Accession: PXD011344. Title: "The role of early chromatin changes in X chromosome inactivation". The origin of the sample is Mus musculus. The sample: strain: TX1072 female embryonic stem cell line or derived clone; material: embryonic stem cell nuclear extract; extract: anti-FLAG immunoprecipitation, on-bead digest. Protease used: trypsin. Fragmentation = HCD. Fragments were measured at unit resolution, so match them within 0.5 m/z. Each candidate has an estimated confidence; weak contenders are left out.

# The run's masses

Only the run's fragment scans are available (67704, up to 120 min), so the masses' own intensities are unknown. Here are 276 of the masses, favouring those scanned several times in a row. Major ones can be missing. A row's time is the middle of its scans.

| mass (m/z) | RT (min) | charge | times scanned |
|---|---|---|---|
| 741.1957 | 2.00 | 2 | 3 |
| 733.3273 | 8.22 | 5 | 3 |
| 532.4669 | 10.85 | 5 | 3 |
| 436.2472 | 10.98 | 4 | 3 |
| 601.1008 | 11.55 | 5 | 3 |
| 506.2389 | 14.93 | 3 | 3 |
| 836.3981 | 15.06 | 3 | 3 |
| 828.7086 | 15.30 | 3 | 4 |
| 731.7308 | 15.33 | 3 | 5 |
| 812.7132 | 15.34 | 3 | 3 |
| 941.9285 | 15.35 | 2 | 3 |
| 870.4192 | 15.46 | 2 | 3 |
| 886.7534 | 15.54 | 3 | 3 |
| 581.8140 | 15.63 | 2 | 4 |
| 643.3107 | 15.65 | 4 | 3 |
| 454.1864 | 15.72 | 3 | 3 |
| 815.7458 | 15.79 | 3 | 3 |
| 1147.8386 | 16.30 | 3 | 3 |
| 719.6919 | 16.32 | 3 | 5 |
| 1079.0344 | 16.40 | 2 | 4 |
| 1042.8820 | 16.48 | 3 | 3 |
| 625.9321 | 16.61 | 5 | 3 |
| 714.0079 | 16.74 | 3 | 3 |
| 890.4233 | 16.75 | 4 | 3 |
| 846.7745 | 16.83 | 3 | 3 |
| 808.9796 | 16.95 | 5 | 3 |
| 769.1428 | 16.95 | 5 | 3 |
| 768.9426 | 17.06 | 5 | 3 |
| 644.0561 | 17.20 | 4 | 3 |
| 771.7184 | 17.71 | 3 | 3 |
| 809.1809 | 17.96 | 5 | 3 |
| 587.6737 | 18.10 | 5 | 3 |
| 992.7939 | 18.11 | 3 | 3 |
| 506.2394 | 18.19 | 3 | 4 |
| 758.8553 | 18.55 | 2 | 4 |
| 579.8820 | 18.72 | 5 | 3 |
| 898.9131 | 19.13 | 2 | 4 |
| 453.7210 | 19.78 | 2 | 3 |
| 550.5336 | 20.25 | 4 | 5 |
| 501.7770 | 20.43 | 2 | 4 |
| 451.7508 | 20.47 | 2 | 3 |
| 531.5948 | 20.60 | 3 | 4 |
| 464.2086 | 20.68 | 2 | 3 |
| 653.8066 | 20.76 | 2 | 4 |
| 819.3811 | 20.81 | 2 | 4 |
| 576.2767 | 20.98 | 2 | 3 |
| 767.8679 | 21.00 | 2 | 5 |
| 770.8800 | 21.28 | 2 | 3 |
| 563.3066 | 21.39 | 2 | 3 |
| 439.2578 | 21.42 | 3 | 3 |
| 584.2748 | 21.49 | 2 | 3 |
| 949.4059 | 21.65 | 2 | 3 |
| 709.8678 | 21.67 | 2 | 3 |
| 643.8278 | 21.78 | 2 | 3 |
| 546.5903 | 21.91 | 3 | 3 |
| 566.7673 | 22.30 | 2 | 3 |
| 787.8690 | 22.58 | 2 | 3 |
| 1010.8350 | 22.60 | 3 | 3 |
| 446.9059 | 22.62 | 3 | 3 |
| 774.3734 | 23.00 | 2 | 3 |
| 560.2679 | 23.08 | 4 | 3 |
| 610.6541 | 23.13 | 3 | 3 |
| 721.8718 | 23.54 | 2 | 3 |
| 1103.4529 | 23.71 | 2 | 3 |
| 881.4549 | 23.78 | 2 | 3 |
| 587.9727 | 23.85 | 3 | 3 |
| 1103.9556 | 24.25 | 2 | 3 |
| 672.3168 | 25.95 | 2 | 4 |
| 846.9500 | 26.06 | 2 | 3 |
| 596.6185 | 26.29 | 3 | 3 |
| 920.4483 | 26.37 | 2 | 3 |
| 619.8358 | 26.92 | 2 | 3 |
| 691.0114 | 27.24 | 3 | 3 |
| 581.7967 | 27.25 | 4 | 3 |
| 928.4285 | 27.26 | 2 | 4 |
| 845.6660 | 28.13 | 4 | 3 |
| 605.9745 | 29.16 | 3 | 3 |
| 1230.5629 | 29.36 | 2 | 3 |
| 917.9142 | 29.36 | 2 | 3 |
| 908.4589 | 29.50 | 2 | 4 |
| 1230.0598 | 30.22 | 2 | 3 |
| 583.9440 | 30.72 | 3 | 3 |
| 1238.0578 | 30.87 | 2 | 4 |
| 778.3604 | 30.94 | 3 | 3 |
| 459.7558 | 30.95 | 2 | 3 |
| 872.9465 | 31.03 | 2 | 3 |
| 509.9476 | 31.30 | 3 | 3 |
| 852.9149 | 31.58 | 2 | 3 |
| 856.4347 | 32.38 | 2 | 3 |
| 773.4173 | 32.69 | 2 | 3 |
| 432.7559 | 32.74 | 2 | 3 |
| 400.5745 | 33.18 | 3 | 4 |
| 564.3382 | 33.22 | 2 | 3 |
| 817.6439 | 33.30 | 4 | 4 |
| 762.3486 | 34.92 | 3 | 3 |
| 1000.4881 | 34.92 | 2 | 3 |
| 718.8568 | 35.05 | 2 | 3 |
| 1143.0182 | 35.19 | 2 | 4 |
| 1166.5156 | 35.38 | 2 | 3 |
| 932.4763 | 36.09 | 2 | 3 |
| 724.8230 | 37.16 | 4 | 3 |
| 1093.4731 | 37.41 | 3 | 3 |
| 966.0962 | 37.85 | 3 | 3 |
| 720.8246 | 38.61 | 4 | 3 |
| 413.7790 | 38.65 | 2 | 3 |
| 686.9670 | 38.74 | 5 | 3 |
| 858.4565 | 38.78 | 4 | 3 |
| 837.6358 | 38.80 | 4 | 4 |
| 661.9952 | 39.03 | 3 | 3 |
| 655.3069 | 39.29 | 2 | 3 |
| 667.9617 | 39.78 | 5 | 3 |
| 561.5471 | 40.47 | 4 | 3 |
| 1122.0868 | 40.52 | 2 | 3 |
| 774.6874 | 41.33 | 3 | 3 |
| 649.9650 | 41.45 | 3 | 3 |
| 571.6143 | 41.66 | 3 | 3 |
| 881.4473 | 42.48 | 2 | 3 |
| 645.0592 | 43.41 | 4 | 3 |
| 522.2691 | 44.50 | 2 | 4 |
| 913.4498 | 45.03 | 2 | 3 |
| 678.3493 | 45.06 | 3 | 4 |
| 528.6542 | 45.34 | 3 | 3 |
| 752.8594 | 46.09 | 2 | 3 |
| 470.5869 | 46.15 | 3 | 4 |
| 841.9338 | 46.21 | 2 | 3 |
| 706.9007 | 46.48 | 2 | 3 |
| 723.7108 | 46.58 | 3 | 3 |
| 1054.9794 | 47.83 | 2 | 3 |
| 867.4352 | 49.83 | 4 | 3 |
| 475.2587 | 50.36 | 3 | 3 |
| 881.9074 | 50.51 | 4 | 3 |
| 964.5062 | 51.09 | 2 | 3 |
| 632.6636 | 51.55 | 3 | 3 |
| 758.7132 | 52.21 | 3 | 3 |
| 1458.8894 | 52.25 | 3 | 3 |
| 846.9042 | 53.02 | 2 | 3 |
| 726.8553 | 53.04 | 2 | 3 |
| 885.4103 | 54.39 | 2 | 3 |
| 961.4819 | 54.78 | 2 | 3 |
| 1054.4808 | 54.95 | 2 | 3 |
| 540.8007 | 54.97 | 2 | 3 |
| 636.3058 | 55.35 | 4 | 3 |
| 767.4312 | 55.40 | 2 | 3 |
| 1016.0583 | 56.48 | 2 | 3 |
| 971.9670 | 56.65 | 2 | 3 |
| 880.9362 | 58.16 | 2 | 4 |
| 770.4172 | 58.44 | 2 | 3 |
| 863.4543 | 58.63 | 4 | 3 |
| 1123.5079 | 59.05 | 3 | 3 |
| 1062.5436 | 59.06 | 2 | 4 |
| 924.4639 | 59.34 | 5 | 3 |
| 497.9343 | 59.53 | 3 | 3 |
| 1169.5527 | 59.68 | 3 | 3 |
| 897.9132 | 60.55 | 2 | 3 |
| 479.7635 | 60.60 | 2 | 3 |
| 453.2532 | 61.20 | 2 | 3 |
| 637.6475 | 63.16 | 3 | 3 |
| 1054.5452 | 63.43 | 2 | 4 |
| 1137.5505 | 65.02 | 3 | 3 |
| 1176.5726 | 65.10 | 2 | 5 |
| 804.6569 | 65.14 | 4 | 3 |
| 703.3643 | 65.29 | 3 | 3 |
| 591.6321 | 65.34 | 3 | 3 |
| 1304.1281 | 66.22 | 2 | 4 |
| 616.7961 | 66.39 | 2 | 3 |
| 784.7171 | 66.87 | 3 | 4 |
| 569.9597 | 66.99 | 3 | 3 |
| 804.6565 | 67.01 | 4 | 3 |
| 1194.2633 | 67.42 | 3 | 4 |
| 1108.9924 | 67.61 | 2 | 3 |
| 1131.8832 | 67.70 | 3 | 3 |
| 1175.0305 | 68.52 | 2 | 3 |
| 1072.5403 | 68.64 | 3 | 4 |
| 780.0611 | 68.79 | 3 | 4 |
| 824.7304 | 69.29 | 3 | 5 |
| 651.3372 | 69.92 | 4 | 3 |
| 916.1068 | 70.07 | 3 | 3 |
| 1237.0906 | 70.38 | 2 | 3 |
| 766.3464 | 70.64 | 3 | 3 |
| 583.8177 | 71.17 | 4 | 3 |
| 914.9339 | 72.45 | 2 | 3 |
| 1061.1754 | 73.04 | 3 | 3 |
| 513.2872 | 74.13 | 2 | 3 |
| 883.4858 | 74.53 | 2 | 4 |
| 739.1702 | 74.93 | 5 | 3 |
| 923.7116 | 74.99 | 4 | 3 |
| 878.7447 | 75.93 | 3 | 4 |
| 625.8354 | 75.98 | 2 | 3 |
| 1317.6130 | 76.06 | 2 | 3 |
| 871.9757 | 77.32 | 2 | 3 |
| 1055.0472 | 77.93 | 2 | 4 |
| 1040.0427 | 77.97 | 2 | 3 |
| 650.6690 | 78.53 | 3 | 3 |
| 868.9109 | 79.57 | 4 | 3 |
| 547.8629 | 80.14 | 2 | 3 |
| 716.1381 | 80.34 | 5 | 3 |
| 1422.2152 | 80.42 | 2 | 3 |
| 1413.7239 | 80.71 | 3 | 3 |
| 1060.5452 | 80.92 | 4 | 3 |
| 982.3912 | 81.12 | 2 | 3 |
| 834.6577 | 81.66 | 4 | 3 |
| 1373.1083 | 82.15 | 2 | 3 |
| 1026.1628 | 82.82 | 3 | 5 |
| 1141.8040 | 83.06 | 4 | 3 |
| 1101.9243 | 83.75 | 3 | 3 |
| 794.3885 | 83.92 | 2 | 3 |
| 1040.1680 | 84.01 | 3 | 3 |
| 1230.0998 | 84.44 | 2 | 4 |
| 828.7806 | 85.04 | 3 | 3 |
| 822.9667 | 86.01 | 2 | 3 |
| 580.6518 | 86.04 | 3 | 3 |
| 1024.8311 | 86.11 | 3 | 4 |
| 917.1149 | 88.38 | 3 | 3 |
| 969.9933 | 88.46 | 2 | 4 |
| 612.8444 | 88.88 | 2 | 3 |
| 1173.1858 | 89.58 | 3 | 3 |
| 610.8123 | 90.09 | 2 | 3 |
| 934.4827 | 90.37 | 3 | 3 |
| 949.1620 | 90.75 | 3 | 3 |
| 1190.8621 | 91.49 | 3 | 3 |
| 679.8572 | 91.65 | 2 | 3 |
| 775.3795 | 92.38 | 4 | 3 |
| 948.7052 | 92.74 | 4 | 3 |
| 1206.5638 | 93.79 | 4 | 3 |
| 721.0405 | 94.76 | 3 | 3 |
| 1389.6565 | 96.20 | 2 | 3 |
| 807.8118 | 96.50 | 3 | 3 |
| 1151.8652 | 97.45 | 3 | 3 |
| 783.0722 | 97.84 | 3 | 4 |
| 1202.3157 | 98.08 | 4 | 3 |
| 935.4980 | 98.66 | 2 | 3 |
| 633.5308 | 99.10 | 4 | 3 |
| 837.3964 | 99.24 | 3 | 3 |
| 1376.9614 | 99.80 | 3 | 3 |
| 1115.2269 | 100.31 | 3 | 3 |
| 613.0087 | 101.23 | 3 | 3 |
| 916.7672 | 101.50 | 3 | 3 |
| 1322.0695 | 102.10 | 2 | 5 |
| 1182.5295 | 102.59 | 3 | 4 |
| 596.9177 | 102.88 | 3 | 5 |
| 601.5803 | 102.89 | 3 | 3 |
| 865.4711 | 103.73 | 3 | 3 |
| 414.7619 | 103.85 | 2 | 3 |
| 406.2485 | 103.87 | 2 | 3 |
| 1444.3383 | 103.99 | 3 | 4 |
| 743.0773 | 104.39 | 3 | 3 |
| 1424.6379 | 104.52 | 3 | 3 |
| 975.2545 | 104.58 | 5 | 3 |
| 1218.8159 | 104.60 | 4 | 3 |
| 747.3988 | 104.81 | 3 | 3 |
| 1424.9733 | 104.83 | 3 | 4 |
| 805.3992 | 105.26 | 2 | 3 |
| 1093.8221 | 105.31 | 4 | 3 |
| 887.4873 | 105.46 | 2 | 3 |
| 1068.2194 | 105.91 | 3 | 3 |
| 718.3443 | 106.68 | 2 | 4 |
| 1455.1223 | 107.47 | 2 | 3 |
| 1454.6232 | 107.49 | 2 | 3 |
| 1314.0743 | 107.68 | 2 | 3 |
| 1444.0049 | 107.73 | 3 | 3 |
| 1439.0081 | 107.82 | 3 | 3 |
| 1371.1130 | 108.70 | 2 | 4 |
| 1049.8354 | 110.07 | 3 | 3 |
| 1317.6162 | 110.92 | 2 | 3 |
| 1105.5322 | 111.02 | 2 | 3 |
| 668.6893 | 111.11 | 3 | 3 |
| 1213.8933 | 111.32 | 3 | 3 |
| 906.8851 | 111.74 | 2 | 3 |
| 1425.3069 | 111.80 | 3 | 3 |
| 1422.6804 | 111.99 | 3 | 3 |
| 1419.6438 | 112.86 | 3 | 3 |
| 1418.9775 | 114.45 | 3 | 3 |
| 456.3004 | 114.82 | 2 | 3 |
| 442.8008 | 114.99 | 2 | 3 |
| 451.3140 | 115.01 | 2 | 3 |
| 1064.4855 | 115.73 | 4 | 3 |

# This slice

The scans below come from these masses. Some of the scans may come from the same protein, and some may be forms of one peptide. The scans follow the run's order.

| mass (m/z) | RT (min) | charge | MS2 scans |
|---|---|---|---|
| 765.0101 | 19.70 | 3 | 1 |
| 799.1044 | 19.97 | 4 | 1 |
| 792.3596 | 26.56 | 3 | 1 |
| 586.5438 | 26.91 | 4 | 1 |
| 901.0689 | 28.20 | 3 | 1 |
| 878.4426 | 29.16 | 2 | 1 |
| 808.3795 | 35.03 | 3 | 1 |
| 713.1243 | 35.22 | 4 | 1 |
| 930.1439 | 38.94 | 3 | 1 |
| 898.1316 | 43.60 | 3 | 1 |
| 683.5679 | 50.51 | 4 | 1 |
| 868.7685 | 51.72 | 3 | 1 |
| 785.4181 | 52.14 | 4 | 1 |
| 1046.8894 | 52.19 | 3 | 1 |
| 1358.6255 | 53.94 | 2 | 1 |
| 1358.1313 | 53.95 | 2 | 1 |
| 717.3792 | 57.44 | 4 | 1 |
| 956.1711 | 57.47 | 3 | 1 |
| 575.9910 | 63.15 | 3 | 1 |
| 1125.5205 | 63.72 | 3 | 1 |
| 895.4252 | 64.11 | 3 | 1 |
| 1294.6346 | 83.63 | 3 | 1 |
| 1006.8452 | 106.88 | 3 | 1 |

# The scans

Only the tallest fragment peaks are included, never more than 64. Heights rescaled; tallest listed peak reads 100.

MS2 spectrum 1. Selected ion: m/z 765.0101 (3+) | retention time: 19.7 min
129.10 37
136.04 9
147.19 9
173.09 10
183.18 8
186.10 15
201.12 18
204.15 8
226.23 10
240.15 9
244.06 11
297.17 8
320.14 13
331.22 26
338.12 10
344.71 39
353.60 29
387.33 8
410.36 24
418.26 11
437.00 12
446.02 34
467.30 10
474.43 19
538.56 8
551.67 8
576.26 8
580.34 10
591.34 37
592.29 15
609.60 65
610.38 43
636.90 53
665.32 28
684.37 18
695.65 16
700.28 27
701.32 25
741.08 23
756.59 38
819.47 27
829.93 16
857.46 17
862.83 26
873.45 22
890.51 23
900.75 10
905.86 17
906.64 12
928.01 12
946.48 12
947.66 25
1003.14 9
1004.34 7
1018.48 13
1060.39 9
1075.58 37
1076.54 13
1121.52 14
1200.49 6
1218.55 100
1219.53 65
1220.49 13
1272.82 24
Candidate: HEAPSSPLAGQPCGDDQNASPSK
Estimated probability: 0.99
Ions assigned:
mz,ion
1218.55,y12
609.60,y12^2+
1219.53,y12 isotope
1075.58,b11
591.34,b6-H2O
129.10,y1-H2O
446.02,b9^2+
819.47,b8
331.22,y3
947.66,b10
410.36,b8^2+
890.51,b9
474.43,b10^2+
592.29,b6-H2O isotope
1121.52,y11
1018.48,y10
320.14,b3-H2O
1076.54,b11 isotope
418.26,y4
338.12,b3
147.19,y1
538.56,b11^2+
1200.49,y12-H2O

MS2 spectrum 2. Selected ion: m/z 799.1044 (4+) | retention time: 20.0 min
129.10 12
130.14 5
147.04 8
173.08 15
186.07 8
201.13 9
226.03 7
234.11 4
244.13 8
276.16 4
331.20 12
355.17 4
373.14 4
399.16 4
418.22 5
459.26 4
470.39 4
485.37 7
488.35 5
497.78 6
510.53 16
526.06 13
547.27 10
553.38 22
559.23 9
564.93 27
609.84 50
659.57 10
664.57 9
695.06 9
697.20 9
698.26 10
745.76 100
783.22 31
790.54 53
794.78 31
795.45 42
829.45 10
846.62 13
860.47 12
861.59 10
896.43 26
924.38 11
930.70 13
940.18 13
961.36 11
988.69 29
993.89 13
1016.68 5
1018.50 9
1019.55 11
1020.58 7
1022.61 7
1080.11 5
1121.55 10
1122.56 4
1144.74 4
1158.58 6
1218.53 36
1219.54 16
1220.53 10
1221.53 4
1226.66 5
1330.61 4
Candidate: KDSAFGSKHEAPSS[Phospho]PLAGQPCGDDQNASPSK
Estimated probability: 0.45
Other candidates: KDS[Phospho]AFGSKHEAPSSPLAGQPCGDDQNASPSK 0.20; KDSAFGSKHEAPS[Phospho]SPLAGQPCGDDQNASPSK 0.15; KDSAFGS[Phospho]KHEAPSSPLAGQPCGDDQNASPSK 0.10
Positional isomers that this scan does not fully resolve.
Ions assigned (first sequence):
mz,ion
609.84,y12^2+
1218.53,y12
988.69,b19^2+
1219.54,y12 isotope
129.10,y1-H2O
331.20,y3 or b3
860.47,b16^2+
961.36,y9
924.38,b18^2+
659.57,b19^3+
829.45,y8-NH3
1121.55,y11
1018.50,y10
244.13,b2
147.04,y1
1022.61,y30^3+
1158.58,b11
418.22,y4
234.11,y2
1122.56,y11 isotope

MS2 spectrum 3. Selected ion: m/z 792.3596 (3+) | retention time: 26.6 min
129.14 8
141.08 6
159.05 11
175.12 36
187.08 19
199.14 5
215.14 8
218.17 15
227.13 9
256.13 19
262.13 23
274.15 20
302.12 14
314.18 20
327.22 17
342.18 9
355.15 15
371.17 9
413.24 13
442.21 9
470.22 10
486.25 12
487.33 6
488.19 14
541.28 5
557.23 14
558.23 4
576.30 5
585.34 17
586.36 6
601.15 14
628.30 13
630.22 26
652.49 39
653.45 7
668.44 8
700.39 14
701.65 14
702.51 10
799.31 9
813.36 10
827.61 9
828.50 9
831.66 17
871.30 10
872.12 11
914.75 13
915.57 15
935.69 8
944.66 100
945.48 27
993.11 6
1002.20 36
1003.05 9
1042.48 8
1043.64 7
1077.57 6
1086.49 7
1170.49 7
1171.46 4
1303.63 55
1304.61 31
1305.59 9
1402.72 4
Candidate: ADSVDPEMQVPENTASKGEGDAK
Estimated probability: 0.99
Ions assigned:
mz,ion
944.66,y18^2+
1303.63,y13
652.49,y13^2+
1002.20,y19^2+
1304.61,y13 isotope
630.22,y18^3+
274.15,b3
256.13,b3-H2O
187.08,b2
831.66,y16^2+
585.34,b6 or b11^2+
218.17,y2
355.15,b4-H2O
701.65,y20^3+ or y14^2+
488.19,b5
557.23,a6
159.05,a2
470.22,b5-H2O
827.61,b16-H2O^2+
1042.48,y20-H2O^2+
129.14,y1-H2O
668.44,y19^3+
935.69,y18-H2O^2+
993.11,y19-H2O^2+
1077.57,y11
576.30,y6
1402.72,y14

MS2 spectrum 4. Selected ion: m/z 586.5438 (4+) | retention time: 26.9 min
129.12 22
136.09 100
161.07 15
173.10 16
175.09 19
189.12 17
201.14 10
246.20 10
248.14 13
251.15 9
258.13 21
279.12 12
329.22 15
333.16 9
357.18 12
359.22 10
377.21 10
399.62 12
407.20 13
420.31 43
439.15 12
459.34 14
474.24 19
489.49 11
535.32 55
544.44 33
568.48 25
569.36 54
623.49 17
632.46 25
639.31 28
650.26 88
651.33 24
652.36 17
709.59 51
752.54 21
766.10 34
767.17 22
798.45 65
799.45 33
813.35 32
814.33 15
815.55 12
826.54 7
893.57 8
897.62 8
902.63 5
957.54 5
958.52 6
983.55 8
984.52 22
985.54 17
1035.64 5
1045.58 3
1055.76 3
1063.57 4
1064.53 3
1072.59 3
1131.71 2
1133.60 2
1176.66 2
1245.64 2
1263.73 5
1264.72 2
Candidate: STLHEAPKAQLSPGLYDDSSAR
Estimated probability: 0.99
Ions assigned:
mz,ion
136.09,Imm-Y
650.26,y6
535.32,y5
569.36,y16^3+
709.59,b14^2+
420.31,y4
766.10,b15^2+
813.35,y7
639.31,b6
632.46,b12^2+
651.33,y6 isotope
175.09,y1
623.49,b12-H2O^2+
189.12,b2
161.07,a2
814.33,y7 isotope
407.20,y7^2+
439.15,b4
246.20,y2
333.16,y3
983.55,y9
1035.64,a10
1263.73,b12
1063.57,b10
1064.53,b10 isotope
1045.58,b10-H2O
1264.72,b12 isotope
1176.66,b11
1245.64,b12-H2O

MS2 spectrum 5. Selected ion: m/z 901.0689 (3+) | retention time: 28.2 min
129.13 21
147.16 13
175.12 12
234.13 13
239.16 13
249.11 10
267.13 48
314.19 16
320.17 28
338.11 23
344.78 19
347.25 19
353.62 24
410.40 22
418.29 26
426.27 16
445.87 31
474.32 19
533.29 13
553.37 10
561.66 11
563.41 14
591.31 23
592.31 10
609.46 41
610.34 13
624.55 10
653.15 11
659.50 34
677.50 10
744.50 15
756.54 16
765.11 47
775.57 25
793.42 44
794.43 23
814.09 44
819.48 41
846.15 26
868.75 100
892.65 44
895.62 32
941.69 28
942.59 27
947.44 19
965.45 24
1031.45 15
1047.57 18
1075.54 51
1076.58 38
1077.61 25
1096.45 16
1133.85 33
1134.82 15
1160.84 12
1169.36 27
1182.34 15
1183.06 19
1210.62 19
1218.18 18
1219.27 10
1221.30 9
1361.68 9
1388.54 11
Compared with scan 1, this peptide measures about 408.18 Da heavier. The peaks in common include that scan's b3, b8, b8^2+, b9^2+, b10, b10^2+, b11 and y1. Shifted by that mass, divided by the ion's charge: that scan's y12^2+ to 814.09 (y15^2+ here).
Candidate: HEAPSSPLAGQPCGDDQNAS[Phospho]PSKLSK
Estimated probability: 0.90
Ions assigned:
mz,ion
868.75,precursor-H3PO4^3+
1075.54,b11
267.13,b2
765.11,y15-H3PO4^2+ or y14^2+
814.09,y15^2+
609.46,b6
819.48,b8
1076.58,b11 isotope
659.50,y6
1133.85,y23-H3PO4^2+ or y22^2+
445.87,b9^2+
320.17,b3-H2O
1169.36,y24-H3PO4^2+ or b23-H2O^2+
846.15,b17^2+
591.31,b6-H2O
338.11,b3
410.40,b8^2+
129.13,y1-H2O
474.32,b10^2+
347.25,y3
947.44,b10
1218.18,y24^2+
756.54,y14-H2O^2+ or y22^3+
147.16,y1
610.34,b6 isotope
234.13,y2
239.16,a2
592.31,b6-H2O isotope
249.11,b2-H2O

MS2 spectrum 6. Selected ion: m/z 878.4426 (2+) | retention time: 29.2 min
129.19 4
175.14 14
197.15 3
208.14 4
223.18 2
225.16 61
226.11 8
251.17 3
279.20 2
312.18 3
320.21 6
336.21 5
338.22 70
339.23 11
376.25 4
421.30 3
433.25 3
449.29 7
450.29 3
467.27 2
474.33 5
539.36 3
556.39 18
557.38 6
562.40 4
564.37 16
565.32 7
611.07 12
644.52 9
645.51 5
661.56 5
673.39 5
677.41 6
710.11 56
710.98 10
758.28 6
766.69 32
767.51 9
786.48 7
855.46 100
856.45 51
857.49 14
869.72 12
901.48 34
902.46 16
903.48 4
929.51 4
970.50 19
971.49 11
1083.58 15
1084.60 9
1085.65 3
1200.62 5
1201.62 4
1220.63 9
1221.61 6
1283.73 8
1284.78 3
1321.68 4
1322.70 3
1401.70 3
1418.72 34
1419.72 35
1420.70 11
Candidate: SHLPTHLDPAMPFHR
Estimated probability: 0.99
Ions assigned:
mz,ion
855.46,y7
338.22,b3
225.16,b2
710.11,y12^2+
856.45,y7 isotope
1419.72,y12 isotope
901.48,b8
1418.72,y12
766.69,y13^2+
970.50,y8
556.39,y4
902.46,b8 isotope
1083.58,y9
175.14,y1
869.72,precursor-H2O^2+
611.07,y10^2+
971.49,y8 isotope
1084.60,y9 isotope
1220.63,y10
786.48,b7
320.21,b3-H2O
758.28,y6
557.38,y4 isotope
1221.61,y10 isotope
1200.62,b11
673.39,b6
661.56,y11^2+
1201.62,b11 isotope
208.14,b2-NH3
1321.68,y11
1322.70,y11 isotope
539.36,y4-NH3
312.18,y2
1401.70,y12-NH3
197.15,a2

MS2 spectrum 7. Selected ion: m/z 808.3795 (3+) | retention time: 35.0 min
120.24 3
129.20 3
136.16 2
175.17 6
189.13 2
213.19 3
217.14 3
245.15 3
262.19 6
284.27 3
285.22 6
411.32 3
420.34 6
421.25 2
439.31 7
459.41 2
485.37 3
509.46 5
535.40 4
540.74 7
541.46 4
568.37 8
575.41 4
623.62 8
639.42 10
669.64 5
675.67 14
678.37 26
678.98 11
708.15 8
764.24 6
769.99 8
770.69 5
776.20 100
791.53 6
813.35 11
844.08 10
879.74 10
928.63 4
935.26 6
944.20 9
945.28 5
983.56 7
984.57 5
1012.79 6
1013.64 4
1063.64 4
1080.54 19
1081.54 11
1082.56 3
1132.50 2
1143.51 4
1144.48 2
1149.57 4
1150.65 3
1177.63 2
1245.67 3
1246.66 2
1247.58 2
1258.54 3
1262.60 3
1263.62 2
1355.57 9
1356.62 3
Compared with scan 4, this peptide measures about 79.97 Da heavier. The peaks in common include scan 4's b4, b6, b10, y1, y4, y5, y7 and y9.
Candidate: STLHEAPKAQLS[Phospho]PGLYDDSSAR
Estimated probability: 0.98
Ions assigned:
mz,ion
776.20,precursor-H3PO4^3+
1080.54,y10
675.67,y19-H3PO4^3+
813.35,y7
1081.54,y10 isotope
844.08,y16-H3PO4^2+
639.42,b6
879.74,y17-H3PO4^2+
944.20,y18-H3PO4^2+
708.15,y19^3+
623.62,b12-H3PO4^2+
568.37,b5
983.56,y9
439.31,b4
420.34,y4
1012.79,y19-H3PO4^2+
175.17,y1
984.57,y9 isotope
575.41,y11-H3PO4^2+
535.40,y5
928.63,y17^2+
1149.57,y11-H3PO4
1063.64,b10
1262.60,y12-H3PO4
411.32,a4
1245.67,b12-H3PO4
284.27,b3-H2O
1150.65,y11-H3PO4 isotope
1247.58,y11
1263.62,y12-H3PO4 isotope
189.13,b2
421.25,y4 isotope
1246.66,b12-H3PO4 isotope
136.16,Imm-Y

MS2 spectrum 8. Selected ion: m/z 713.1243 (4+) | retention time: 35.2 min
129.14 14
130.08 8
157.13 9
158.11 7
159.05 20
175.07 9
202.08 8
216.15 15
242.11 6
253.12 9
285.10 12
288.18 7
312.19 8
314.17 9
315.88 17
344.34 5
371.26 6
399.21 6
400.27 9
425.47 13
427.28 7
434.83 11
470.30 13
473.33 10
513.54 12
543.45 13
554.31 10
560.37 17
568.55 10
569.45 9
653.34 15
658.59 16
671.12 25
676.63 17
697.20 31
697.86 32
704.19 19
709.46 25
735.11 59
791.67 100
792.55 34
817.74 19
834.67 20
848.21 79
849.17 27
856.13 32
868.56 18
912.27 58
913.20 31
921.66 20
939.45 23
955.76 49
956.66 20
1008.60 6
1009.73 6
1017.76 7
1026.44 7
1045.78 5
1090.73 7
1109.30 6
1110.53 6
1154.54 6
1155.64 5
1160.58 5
Candidate: SSHIEVSQASQLLQQQQQQQQLRR picked at isotope +1
Estimated probability: 0.65
Other candidates: SSHIEVSQASQLLQQQQ[Deamidated]QQQQLRR 0.05
Either deamidation, or the instrument picked a heavier isotope.
Ions assigned (first sequence):
mz,ion
791.67,y12^2+
848.21,y13^2+
735.11,y11^2+
912.27,y14^2+
955.76,y15^2+
671.12,y10^2+
939.45,b9
704.19,y17^3+
868.56,b8
653.34,b6
470.30,b9^2+
425.47,b4
434.83,b8^2+
554.31,b5
175.07,b2 or y1
312.19,b3
427.28,y3-NH3
1026.44,b10
1008.60,b10-H2O
1154.54,b11
1155.64,b11 isotope

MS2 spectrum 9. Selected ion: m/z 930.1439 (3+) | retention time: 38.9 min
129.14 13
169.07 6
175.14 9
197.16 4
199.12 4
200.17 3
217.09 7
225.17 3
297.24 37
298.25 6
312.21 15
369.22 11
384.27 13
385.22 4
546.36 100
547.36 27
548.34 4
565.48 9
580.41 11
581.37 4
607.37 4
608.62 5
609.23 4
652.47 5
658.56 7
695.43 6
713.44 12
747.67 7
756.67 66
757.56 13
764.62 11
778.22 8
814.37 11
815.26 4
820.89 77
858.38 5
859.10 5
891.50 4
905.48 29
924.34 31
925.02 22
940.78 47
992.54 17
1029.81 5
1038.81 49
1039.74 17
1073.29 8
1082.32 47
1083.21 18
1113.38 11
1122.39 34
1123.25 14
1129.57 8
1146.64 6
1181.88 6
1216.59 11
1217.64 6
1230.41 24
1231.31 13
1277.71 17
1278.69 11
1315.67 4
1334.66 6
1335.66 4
Candidate: ESIPAKSPVPGVDPVVSHSPFDPHHR
Estimated probability: 0.99
Ions assigned:
mz,ion
546.36,y4
756.67,y13^2+
1038.81,y19^2+
1082.32,y20^2+
940.78,y17^2+
1122.39,b22^2+
924.34,precursor-H2O^3+
905.48,y7
547.36,y4 isotope
1230.41,y23^2+ or b24-H2O^2+
992.54,y8
1277.71,b13
312.21,y2
713.44,b7
1216.59,y10
1278.69,b13 isotope
1113.38,b22-H2O^2+
764.62,y21^3+
565.48,y9^2+
175.14,y1
1073.29,y20-H2O^2+
1129.57,y9
658.56,y11^2+
217.09,b2
695.43,b7-H2O
1217.64,y10 isotope
1181.88,y22^2+
199.12,b2-H2O
891.50,b9-H2O
1315.67,y11
225.17,y3^2+

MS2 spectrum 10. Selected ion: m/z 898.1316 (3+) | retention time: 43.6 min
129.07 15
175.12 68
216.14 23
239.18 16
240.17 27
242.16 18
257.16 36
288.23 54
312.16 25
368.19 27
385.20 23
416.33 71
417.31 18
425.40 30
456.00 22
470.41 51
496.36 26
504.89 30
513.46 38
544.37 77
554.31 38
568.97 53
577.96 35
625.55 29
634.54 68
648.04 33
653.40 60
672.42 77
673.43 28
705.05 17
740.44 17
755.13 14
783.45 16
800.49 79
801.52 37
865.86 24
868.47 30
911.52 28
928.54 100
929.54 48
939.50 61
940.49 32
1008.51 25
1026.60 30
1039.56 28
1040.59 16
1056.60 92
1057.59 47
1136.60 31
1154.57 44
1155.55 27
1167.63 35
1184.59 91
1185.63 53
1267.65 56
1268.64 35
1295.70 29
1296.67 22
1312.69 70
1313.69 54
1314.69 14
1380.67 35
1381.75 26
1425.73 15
Candidate: SSHIEVSQASQLLQQQQQQQQLR
Estimated probability: 0.99
Ions assigned:
mz,ion
928.54,y7
1056.60,y8
1184.59,y9
800.49,y6
544.37,y4
672.42,y5
416.33,y3
1312.69,y10
175.12,y1 or b2
634.54,b12^2+
939.50,b9
653.40,b6
1267.65,b12
288.23,y2
1313.69,y10 isotope
1185.63,y9 isotope
568.97,b11-H2O^2+
470.41,b9^2+
929.54,y7 isotope
1057.59,y8 isotope
1154.57,b11
554.31,b5
801.52,y6 isotope
1380.67,b13
1268.64,b12 isotope
577.96,b11^2+
940.49,b9 isotope
425.40,b4
868.47,b8
1026.60,b10
504.89,b10-H2O^2+
1295.70,y10-NH3
625.55,b12-H2O^2+
1039.56,y8-NH3
911.52,y7-NH3 or a9
673.43,y5 isotope
1155.55,b11 isotope
1381.75,b13 isotope
312.16,b3
1008.51,b10-H2O
1296.67,y10-NH3 isotope
417.31,y3 isotope
740.44,b7
1040.59,y8-NH3 isotope
783.45,y6-NH3
1425.73,y11
755.13,b14^2+

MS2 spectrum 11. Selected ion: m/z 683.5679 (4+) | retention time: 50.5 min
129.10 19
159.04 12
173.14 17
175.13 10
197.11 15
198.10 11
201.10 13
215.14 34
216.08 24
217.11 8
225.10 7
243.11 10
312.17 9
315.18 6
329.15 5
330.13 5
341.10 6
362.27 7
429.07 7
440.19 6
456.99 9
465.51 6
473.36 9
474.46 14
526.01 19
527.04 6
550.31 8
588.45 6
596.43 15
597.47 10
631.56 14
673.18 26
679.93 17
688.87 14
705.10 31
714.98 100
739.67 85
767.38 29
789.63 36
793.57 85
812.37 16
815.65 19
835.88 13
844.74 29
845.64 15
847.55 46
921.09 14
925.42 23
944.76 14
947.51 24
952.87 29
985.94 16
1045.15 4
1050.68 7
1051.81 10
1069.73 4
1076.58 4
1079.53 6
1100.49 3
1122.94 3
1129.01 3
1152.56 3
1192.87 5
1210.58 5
Candidate: SEHEISEIIDGLSEQENNEKQM[Oxidation]R
Estimated probability: 0.99
Ions assigned:
mz,ion
793.57,y20^3+
847.55,y14^2+
789.63,y13^2+
705.10,y11^2+
925.42,b8
812.37,b7
596.43,b5
175.13,y1
1210.58,b11

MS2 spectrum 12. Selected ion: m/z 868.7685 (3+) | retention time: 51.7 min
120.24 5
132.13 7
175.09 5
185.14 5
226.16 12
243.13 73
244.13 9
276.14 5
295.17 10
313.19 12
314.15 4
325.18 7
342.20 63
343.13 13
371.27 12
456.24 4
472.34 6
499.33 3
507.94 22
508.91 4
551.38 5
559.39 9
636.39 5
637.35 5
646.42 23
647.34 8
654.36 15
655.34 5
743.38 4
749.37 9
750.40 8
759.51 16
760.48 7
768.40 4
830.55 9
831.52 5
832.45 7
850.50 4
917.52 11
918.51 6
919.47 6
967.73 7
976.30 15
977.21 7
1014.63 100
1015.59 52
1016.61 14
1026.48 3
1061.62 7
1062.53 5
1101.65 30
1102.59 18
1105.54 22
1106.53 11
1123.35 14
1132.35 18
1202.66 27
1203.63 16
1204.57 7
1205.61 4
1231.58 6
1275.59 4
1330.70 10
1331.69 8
Candidate: NQVPSQPSTSTFQTSPSALSSTPVR
Estimated probability: 0.99
Ions assigned:
mz,ion
1014.63,y10
243.13,b2
342.20,b3
1015.59,y10 isotope
1101.65,y11
1202.66,y12
646.42,y6
507.94,y10^2+
1132.35,y22^2+
1102.59,y11 isotope
759.51,y7
1203.63,y12 isotope
654.36,b6
976.30,y19^2+
226.16,b2-NH3
371.27,y3
917.52,y9
1330.70,y13
559.39,y5
830.55,y8
647.34,y6 isotope
1331.69,y13 isotope
760.48,y7 isotope
325.18,b3-NH3
472.34,y4
655.34,b6 isotope
120.24,Imm-F
551.38,y11^2+
637.35,b6-NH3
636.39,b6-H2O
175.09,y1
831.52,y8 isotope
743.38,b14-H2O^2+
1026.48,b10

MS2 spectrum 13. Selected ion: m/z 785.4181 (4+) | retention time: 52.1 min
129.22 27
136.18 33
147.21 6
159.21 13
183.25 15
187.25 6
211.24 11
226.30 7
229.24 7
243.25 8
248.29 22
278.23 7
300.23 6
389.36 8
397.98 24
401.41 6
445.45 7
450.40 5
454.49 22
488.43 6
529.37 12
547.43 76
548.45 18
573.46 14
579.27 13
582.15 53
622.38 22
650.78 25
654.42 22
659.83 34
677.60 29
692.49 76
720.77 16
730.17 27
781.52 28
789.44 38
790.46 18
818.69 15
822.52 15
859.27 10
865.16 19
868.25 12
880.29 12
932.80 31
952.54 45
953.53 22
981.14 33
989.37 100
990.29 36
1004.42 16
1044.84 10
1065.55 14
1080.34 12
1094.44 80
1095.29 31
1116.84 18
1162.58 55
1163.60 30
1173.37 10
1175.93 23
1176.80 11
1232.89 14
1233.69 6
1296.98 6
Candidate: KAEEAHKIFEGLGPKVELPLYNQPSDTK
Estimated probability: 0.99
Ions assigned:
mz,ion
989.37,b18^2+
1094.44,b20^2+
692.49,b19^3+
547.43,y5
1162.58,y10
582.15,y10^2+
952.54,y8
789.44,y7
659.83,b18^3+
136.18,Imm-Y
932.80,b17^2+
1163.60,y10 isotope
677.60,b12^2+
730.17,b20^3+
129.22,y1-H2O
397.98,b7^2+
1175.93,b21^2+
953.53,y8 isotope
248.29,y2
454.49,b8^2+
622.38,b17^3+
865.16,y15^2+ or b23^3+
790.46,y7 isotope
548.45,y5 isotope
1116.84,y20^2+
1004.42,y27^3+
822.52,b22^3+
183.25,b2-NH3
818.69,b15^2+
1065.55,y9
1232.89,b22^2+
579.27,b16^3+
529.37,b5
868.25,b16^2+
1173.37,y21^2+
147.21,y1
450.40,y4

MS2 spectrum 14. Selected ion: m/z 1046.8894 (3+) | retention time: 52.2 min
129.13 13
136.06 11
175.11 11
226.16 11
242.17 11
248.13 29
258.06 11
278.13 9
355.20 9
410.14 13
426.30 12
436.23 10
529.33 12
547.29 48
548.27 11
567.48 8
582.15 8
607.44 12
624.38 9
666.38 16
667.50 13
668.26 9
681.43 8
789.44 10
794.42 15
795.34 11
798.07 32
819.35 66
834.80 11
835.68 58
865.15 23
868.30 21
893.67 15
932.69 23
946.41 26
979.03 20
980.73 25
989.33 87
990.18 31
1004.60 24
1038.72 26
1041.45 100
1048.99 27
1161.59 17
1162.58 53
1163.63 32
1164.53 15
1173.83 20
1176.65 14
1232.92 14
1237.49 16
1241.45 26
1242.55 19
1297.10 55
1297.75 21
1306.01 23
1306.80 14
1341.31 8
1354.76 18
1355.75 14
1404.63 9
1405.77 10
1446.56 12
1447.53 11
The same neutral mass as scan 13, at another charge and at about the same time. Recurring here: that scan's b16^2+, b17^2+, b18^2+, b22^2+, y2, y5, y7 and y10.
Candidate: KAEEAHKIFEGLGPKVELPLYNQPSDTK
Estimated probability: 0.99
Ions assigned:
mz,ion
989.33,b18^2+
819.35,y22-H2O^3+
1297.10,b23^2+
1162.58,y10
547.29,y5
1163.63,y10 isotope
248.13,y2
1306.01,y23^2+
932.69,b17^2+
865.15,y15^2+ or b23^3+
868.30,b16^2+
1237.49,y22^2+
666.38,b6
794.42,b7
893.67,y16^2+
1232.92,b22^2+
129.13,y1-H2O
1446.56,b26^2+
529.33,b5
548.27,y5 isotope
136.06,Imm-Y
1405.77,y25^2+
789.44,y7
1404.63,y12
1341.31,y24^2+

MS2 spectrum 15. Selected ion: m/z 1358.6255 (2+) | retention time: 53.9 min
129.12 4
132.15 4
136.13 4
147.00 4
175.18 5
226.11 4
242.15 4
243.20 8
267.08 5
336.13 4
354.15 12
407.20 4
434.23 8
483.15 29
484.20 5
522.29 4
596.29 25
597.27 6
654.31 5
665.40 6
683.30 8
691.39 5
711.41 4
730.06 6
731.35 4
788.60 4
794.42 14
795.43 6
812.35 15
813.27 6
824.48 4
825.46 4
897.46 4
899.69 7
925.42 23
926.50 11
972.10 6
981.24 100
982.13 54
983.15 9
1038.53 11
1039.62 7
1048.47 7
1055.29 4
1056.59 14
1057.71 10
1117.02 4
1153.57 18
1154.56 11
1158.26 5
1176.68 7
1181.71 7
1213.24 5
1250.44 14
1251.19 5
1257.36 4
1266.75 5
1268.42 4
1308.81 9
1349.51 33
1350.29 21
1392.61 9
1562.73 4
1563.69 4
Candidate: SEHEISEIIDGLSEQENNEKQMR picked at isotope +1
Estimated probability: 0.90
Ions assigned:
mz,ion
1349.51,precursor-H2O^2+
483.15,b4
596.29,b5
925.42,b8
1153.57,b10
812.35,b7
1250.44,y21^2+
794.42,b7-H2O
354.15,b3
1154.56,b10 isotope
926.50,b8 isotope
1038.53,b9
1392.61,y11
683.30,b6
434.23,y3
1176.68,y9
1039.62,b9 isotope
1181.71,y20^2+
1048.47,y8
665.40,b6-H2O
795.43,b7-H2O isotope
813.27,b7 isotope
597.27,b5 isotope
175.18,y1
691.39,y5
484.20,b4 isotope
1117.02,y19^2+
1562.73,y13
897.46,a8
336.13,b3-H2O
1563.69,y13 isotope

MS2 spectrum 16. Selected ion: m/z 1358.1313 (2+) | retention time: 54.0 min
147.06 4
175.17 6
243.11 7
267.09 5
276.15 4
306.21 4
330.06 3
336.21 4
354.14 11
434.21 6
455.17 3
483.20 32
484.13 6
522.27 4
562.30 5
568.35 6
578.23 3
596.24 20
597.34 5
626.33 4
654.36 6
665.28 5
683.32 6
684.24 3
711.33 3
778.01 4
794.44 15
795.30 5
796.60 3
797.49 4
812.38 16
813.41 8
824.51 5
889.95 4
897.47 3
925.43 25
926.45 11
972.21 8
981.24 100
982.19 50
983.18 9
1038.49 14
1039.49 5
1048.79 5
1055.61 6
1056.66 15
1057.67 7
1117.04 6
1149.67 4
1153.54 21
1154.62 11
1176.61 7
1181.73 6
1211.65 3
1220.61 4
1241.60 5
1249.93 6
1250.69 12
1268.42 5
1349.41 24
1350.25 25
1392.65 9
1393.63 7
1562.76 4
Compared with scan 11, the neutral mass is about 15.99 Da lighter. Shared peaks include scan 11's b5, b7, b8 and y1.
Candidate: SEHEISEIIDGLSEQENNEKQMR
Estimated probability: 0.99
Ions assigned:
mz,ion
483.20,b4
925.43,b8
1349.41,precursor-H2O^2+
1153.54,b10
596.24,b5
812.38,b7
794.44,b7-H2O
1038.49,b9
354.14,b3
1154.62,b10 isotope
926.45,b8 isotope
1392.65,y11
813.41,b7 isotope
1176.61,y9
1393.63,y11 isotope
484.13,b4 isotope
683.32,b6
1181.73,y20^2+
175.17,y1
434.21,y3
568.35,a5
1117.04,y19^2+
1039.49,b9 isotope
597.34,b5 isotope
562.30,y4
665.28,b6-H2O
306.21,y2
1562.76,y13
336.21,b3-H2O
684.24,b6 isotope
578.23,b5-H2O
897.47,a8
455.17,a4

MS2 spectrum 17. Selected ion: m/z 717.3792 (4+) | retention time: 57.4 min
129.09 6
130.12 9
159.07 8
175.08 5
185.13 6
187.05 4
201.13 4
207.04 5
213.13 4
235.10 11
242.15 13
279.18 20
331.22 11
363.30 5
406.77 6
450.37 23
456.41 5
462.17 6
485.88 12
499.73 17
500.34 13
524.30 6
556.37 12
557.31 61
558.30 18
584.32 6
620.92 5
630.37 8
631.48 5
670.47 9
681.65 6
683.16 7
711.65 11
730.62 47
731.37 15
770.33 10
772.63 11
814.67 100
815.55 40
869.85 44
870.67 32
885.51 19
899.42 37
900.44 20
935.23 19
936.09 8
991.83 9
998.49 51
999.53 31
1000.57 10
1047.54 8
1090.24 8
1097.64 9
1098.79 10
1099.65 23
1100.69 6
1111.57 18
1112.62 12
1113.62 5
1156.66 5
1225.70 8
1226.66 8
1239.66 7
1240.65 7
Candidate: SPNREWEVLQPAPHQVITNLPEGVR
Estimated probability: 0.99
Ions assigned:
mz,ion
814.67,y15^2+
557.31,y5
998.49,b8 or y9
730.62,y13^2+
899.42,b7
450.37,b7^2+
279.18,y5^2+
900.44,b7 isotope
935.23,y17^2+ or b16^2+
885.51,y8
1111.57,b9
558.30,y5 isotope
499.73,b8^2+ or y9^2+
1112.62,b9 isotope
556.37,b9^2+ or a5
331.22,y3
770.33,b6
1097.64,y10
991.83,b17^2+
670.47,y6
1225.70,y11
1090.24,b19-H2O^2+
159.07,Imm-W
1226.66,y11 isotope
1239.66,b10
1240.65,b10 isotope
584.32,b5
185.13,b2
175.08,y1

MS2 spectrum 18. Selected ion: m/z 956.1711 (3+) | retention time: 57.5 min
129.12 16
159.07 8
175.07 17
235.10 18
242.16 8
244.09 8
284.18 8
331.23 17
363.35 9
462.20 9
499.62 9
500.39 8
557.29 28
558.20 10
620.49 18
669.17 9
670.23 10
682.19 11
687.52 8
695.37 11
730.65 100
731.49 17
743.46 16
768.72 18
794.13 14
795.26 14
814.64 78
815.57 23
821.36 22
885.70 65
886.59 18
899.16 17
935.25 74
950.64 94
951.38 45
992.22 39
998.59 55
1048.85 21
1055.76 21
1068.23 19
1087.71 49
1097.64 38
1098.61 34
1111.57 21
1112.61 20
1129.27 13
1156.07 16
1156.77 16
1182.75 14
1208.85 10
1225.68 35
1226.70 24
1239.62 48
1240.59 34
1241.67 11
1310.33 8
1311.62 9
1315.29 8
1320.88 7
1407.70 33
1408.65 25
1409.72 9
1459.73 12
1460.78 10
The same neutral mass as scan 17, at another charge and at about the same time. Shared peaks include scan 17's b10, y1, y3, y5, y10, y11, y13^2+ and y15^2+.
Candidate: SPNREWEVLQPAPHQVITNLPEGVR
Estimated probability: 0.99
Ions assigned:
mz,ion
730.65,y13^2+
814.64,y15^2+
935.25,y17^2+ or b16^2+
885.70,b15^2+
998.59,y9
1239.62,b10
1097.64,y10
1225.68,y11
1240.59,b10 isotope
1407.70,b12
557.29,y5
1408.65,b12 isotope
1226.70,y11 isotope
821.36,b14^2+
1111.57,b9
620.49,b10^2+
175.07,y1
331.23,y3
1156.07,b20^2+
1459.73,y13
695.37,b12-H2O^2+ or b18^3+
682.19,y12^2+
558.20,y5 isotope
1460.78,y13 isotope
669.17,b11^2+
159.07,Imm-W

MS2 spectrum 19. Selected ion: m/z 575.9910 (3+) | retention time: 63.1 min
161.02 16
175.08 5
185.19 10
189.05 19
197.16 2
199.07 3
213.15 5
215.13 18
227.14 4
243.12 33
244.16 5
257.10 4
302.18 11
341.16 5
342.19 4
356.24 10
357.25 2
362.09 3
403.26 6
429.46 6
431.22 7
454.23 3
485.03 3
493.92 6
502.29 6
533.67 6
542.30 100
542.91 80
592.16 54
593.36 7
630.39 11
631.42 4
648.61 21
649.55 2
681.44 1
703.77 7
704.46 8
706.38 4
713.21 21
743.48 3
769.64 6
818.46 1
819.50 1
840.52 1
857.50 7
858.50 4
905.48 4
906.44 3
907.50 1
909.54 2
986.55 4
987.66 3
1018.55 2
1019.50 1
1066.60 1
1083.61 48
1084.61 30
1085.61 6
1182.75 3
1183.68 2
Candidate: GMLEIVPENIKVVER
Estimated probability: 0.99
Ions assigned:
mz,ion
542.30,y9^2+
592.16,y10^2+
1083.61,y9
1084.61,y9 isotope
713.21,y12^2+
648.61,y11^2+
189.05,b2
161.02,a2
302.18,b3
630.39,y5
356.24,y9-H2O^3+ or y9-NH3^3+
857.50,y7
431.22,b4
502.29,y4
403.26,y3
493.92,y8^2+
429.46,y7^2+
769.64,y13^2+
175.08,y1
858.50,y7 isotope
986.55,y8
631.42,y5 isotope
743.48,y6
1182.75,y10
987.66,y8 isotope
1183.68,y10 isotope

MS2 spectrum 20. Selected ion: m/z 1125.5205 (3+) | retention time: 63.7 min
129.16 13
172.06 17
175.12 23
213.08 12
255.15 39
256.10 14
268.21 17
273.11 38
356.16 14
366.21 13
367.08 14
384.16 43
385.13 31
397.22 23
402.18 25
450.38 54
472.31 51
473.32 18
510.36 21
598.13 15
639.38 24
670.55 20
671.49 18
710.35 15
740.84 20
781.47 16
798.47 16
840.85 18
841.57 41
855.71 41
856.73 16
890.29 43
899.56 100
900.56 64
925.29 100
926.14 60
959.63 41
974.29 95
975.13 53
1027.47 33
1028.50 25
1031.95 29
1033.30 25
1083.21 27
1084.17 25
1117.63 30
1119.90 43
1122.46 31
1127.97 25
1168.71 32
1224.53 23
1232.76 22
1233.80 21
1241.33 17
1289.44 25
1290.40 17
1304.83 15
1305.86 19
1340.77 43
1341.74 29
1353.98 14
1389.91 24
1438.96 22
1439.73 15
Candidate: GNTEPVAELEATTDPAPCAS[Phospho]PSSAVPTTKPAER
Estimated probability: 0.95
Ions assigned:
mz,ion
899.56,y8
925.29,y18^2+ or y19-H3PO4^2+
974.29,y19^2+
900.56,y8 isotope
450.38,y8^2+
472.31,y4
1119.90,precursor-H2O^3+
384.16,b4-H2O
890.29,y17^2+
1340.77,y13
841.57,y16^2+
959.63,y28^3+
255.15,b3-H2O
273.11,b3
1031.95,y20^2+
1341.74,y13 isotope
1033.30,y21-H3PO4^2+
402.18,b4
1289.44,y25^2+
175.12,y1
1438.96,y28^2+
1232.76,y24^2+
473.32,y4 isotope
172.06,b2
798.47,b8
781.47,b8-NH3
1304.83,y26-H3PO4^2+
598.13,b6
1353.98,y26^2+

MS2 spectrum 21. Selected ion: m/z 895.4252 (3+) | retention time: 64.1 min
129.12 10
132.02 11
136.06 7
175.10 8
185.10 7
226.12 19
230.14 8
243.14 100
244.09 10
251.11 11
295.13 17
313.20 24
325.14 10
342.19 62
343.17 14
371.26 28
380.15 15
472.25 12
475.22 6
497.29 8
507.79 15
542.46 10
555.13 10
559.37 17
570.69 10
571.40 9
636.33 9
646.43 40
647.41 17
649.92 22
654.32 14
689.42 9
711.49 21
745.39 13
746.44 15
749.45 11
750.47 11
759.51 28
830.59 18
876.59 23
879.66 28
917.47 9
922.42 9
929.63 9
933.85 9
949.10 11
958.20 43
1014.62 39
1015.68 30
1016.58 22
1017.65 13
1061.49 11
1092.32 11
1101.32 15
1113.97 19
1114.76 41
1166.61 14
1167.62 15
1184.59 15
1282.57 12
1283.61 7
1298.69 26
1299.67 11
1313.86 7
Against scan 12, the neutral mass is about 79.97 Da heavier. Shared peaks include that scan's y4, y5, y6, y7, y8, y9, y10 and y10^2+. Moved by the same mass: scan 12's y12 to 1282.57.
Candidate: NQVPSQPSTSTFQTS[Phospho]PSALSSTPVR
Estimated probability: 0.65
Other candidates: NQVPSQPSTSTFQT[Phospho]SPSALSSTPVR 0.15; NQVPSQPSTS[Phospho]TFQTSPSALSSTPVR 0.10
Positional isomers that this scan does not fully resolve.
Ions assigned (first sequence):
mz,ion
243.14,b2
342.19,b3
1114.76,y21-H2O^2+
646.43,y6
1014.62,y10
1015.68,y10 isotope
759.51,y7
371.26,y3
226.12,b2-NH3
830.59,y8
647.41,y6 isotope
559.37,y5
507.79,y10^2+
654.32,b6
1282.57,y12
472.25,y4
917.47,y9
636.33,b6-H2O
175.10,y1
1283.61,y12 isotope

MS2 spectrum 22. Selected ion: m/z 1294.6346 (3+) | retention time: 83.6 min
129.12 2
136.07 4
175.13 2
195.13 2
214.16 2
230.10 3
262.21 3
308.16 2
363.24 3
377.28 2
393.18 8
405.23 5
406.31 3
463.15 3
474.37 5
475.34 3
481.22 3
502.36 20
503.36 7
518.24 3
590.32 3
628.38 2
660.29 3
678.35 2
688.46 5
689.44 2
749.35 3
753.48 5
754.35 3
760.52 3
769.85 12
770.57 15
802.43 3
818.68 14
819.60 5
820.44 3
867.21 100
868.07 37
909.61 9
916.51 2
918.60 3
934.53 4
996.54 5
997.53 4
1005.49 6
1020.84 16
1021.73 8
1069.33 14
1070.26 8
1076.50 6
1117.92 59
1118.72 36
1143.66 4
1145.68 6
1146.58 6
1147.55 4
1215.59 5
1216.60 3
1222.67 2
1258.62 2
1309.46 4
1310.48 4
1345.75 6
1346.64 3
Candidate: SMTSEAAAANAAAAATEEPPPPLPPPPEPISTEPVETSR
Estimated probability: 0.99
Ions assigned:
mz,ion
867.21,y16^2+
1117.92,y21^2+
1020.84,y19^2+
1069.33,y20^2+
818.68,y15^2+
769.85,y14^2+
1076.50,b12
688.46,y6
1215.59,y11
474.37,y4-H2O
934.53,b10
660.29,b7-H2O
1216.60,y11 isotope
262.21,y2
802.43,b9-H2O
749.35,b8
518.24,b5-H2O
363.24,y3
918.60,y8
689.44,y6 isotope
678.35,b7
916.51,b10-H2O
175.13,y1

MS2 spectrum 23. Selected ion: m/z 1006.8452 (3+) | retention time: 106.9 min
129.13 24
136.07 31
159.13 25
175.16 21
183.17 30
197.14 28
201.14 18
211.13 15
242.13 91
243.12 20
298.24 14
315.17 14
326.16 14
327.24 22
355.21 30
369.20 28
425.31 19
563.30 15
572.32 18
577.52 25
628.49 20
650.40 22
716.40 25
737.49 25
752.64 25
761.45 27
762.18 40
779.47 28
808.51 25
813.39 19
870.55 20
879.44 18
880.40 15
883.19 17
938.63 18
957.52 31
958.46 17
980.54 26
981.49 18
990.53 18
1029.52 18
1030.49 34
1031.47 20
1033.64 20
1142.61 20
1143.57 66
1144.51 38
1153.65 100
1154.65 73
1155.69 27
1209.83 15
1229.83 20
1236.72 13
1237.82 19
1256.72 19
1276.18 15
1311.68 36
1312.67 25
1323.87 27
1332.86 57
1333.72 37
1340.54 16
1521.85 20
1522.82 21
Candidate: AAVIPPMVSCTPCNIPIGTPVSGYALYQR
Estimated probability: 0.90
Ions assigned:
mz,ion
1153.65,y10
242.13,b3
1154.65,y10 isotope
1332.86,y25^2+
1311.68,y12
957.52,y8
136.07,Imm-Y
355.21,b4
779.47,b8
761.45,y14^2+ or b8-H2O
1323.87,y25-H2O^2+
752.64,y14-H2O^2+
1312.67,y12 isotope
577.52,y10^2+
650.40,y5
327.24,a4
175.16,y1
1522.82,y14 isotope
870.55,y7
1521.85,y14
813.39,y6
883.19,b18^2+
958.46,y8 isotope
1236.72,y11-H2O

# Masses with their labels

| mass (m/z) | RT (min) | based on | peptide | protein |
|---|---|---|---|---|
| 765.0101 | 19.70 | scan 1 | HEAPSSPLAGQPCGDDQNASPSK | a variant or close relative of Ncor1 |
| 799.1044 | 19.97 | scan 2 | KDSAFGSKHEAPSS[Phospho]PLAGQPCGDDQNASPSK (site uncertain) | a variant or close relative of Ncor1 |
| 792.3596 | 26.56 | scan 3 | ADSVDPEMQVPENTASKGEGDAK | Ncor1 |
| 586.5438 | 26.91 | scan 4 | STLHEAPKAQLSPGLYDDSSAR | Ncor1 |
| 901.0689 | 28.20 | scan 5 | HEAPSSPLAGQPCGDDQNAS[Phospho]PSKLSK | a variant or close relative of Ncor1 |
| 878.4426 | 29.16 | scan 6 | SHLPTHLDPAMPFHR | Ncor1 |
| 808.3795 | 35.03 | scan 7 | STLHEAPKAQLS[Phospho]PGLYDDSSAR | Ncor1 |
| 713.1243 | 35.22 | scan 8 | SSHIEVSQASQLLQQQQQQQQLRR picked at isotope +1 (uncertain) | a variant or close relative of Ncor1, if the peptide is right |
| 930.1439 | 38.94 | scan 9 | ESIPAKSPVPGVDPVVSHSPFDPHHR | a variant or close relative of Ncor1 |
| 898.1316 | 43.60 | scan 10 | SSHIEVSQASQLLQQQQQQQQLR | a variant or close relative of Ncor1 |
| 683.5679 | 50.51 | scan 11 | SEHEISEIIDGLSEQENNEKQM[Oxidation]R | Ncor1 |
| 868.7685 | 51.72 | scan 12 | NQVPSQPSTSTFQTSPSALSSTPVR | a variant or close relative of Ncor1 |
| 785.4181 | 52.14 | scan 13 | KAEEAHKIFEGLGPKVELPLYNQPSDTK | Ncor1 |
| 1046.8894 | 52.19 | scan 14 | KAEEAHKIFEGLGPKVELPLYNQPSDTK | Ncor1 |
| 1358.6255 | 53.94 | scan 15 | SEHEISEIIDGLSEQENNEKQMR picked at isotope +1 | Ncor1 |
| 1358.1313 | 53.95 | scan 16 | SEHEISEIIDGLSEQENNEKQMR | Ncor1 |
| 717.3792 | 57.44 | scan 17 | SPNREWEVLQPAPHQVITNLPEGVR | Ncor1 |
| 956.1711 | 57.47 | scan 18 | SPNREWEVLQPAPHQVITNLPEGVR | Ncor1 |
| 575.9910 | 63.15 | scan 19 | GMLEIVPENIKVVER | Ncor1 |
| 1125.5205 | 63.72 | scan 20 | GNTEPVAELEATTDPAPCAS[Phospho]PSSAVPTTKPAER | Ncor1 |
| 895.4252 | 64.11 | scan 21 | NQVPSQPSTSTFQTS[Phospho]PSALSSTPVR (site uncertain) | a variant or close relative of Ncor1 |
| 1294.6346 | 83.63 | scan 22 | SMTSEAAAANAAAAATEEPPPPLPPPPEPISTEPVETSR | Ncor1 |
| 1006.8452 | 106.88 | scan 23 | AAVIPPMVSCTPCNIPIGTPVSGYALYQR | Ncor1 |

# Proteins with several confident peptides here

- Scans 1, 2, 3, 4, 5, 6, 7, 9, 10, 11, 12, 13, 14, 15, 16, 17, 18, 19, 20, 21, 22 and 23: 16 peptides of Nuclear receptor corepressor 1 (Ncor1, Q60974) or of its close relatives. Scan 8 may belong here too.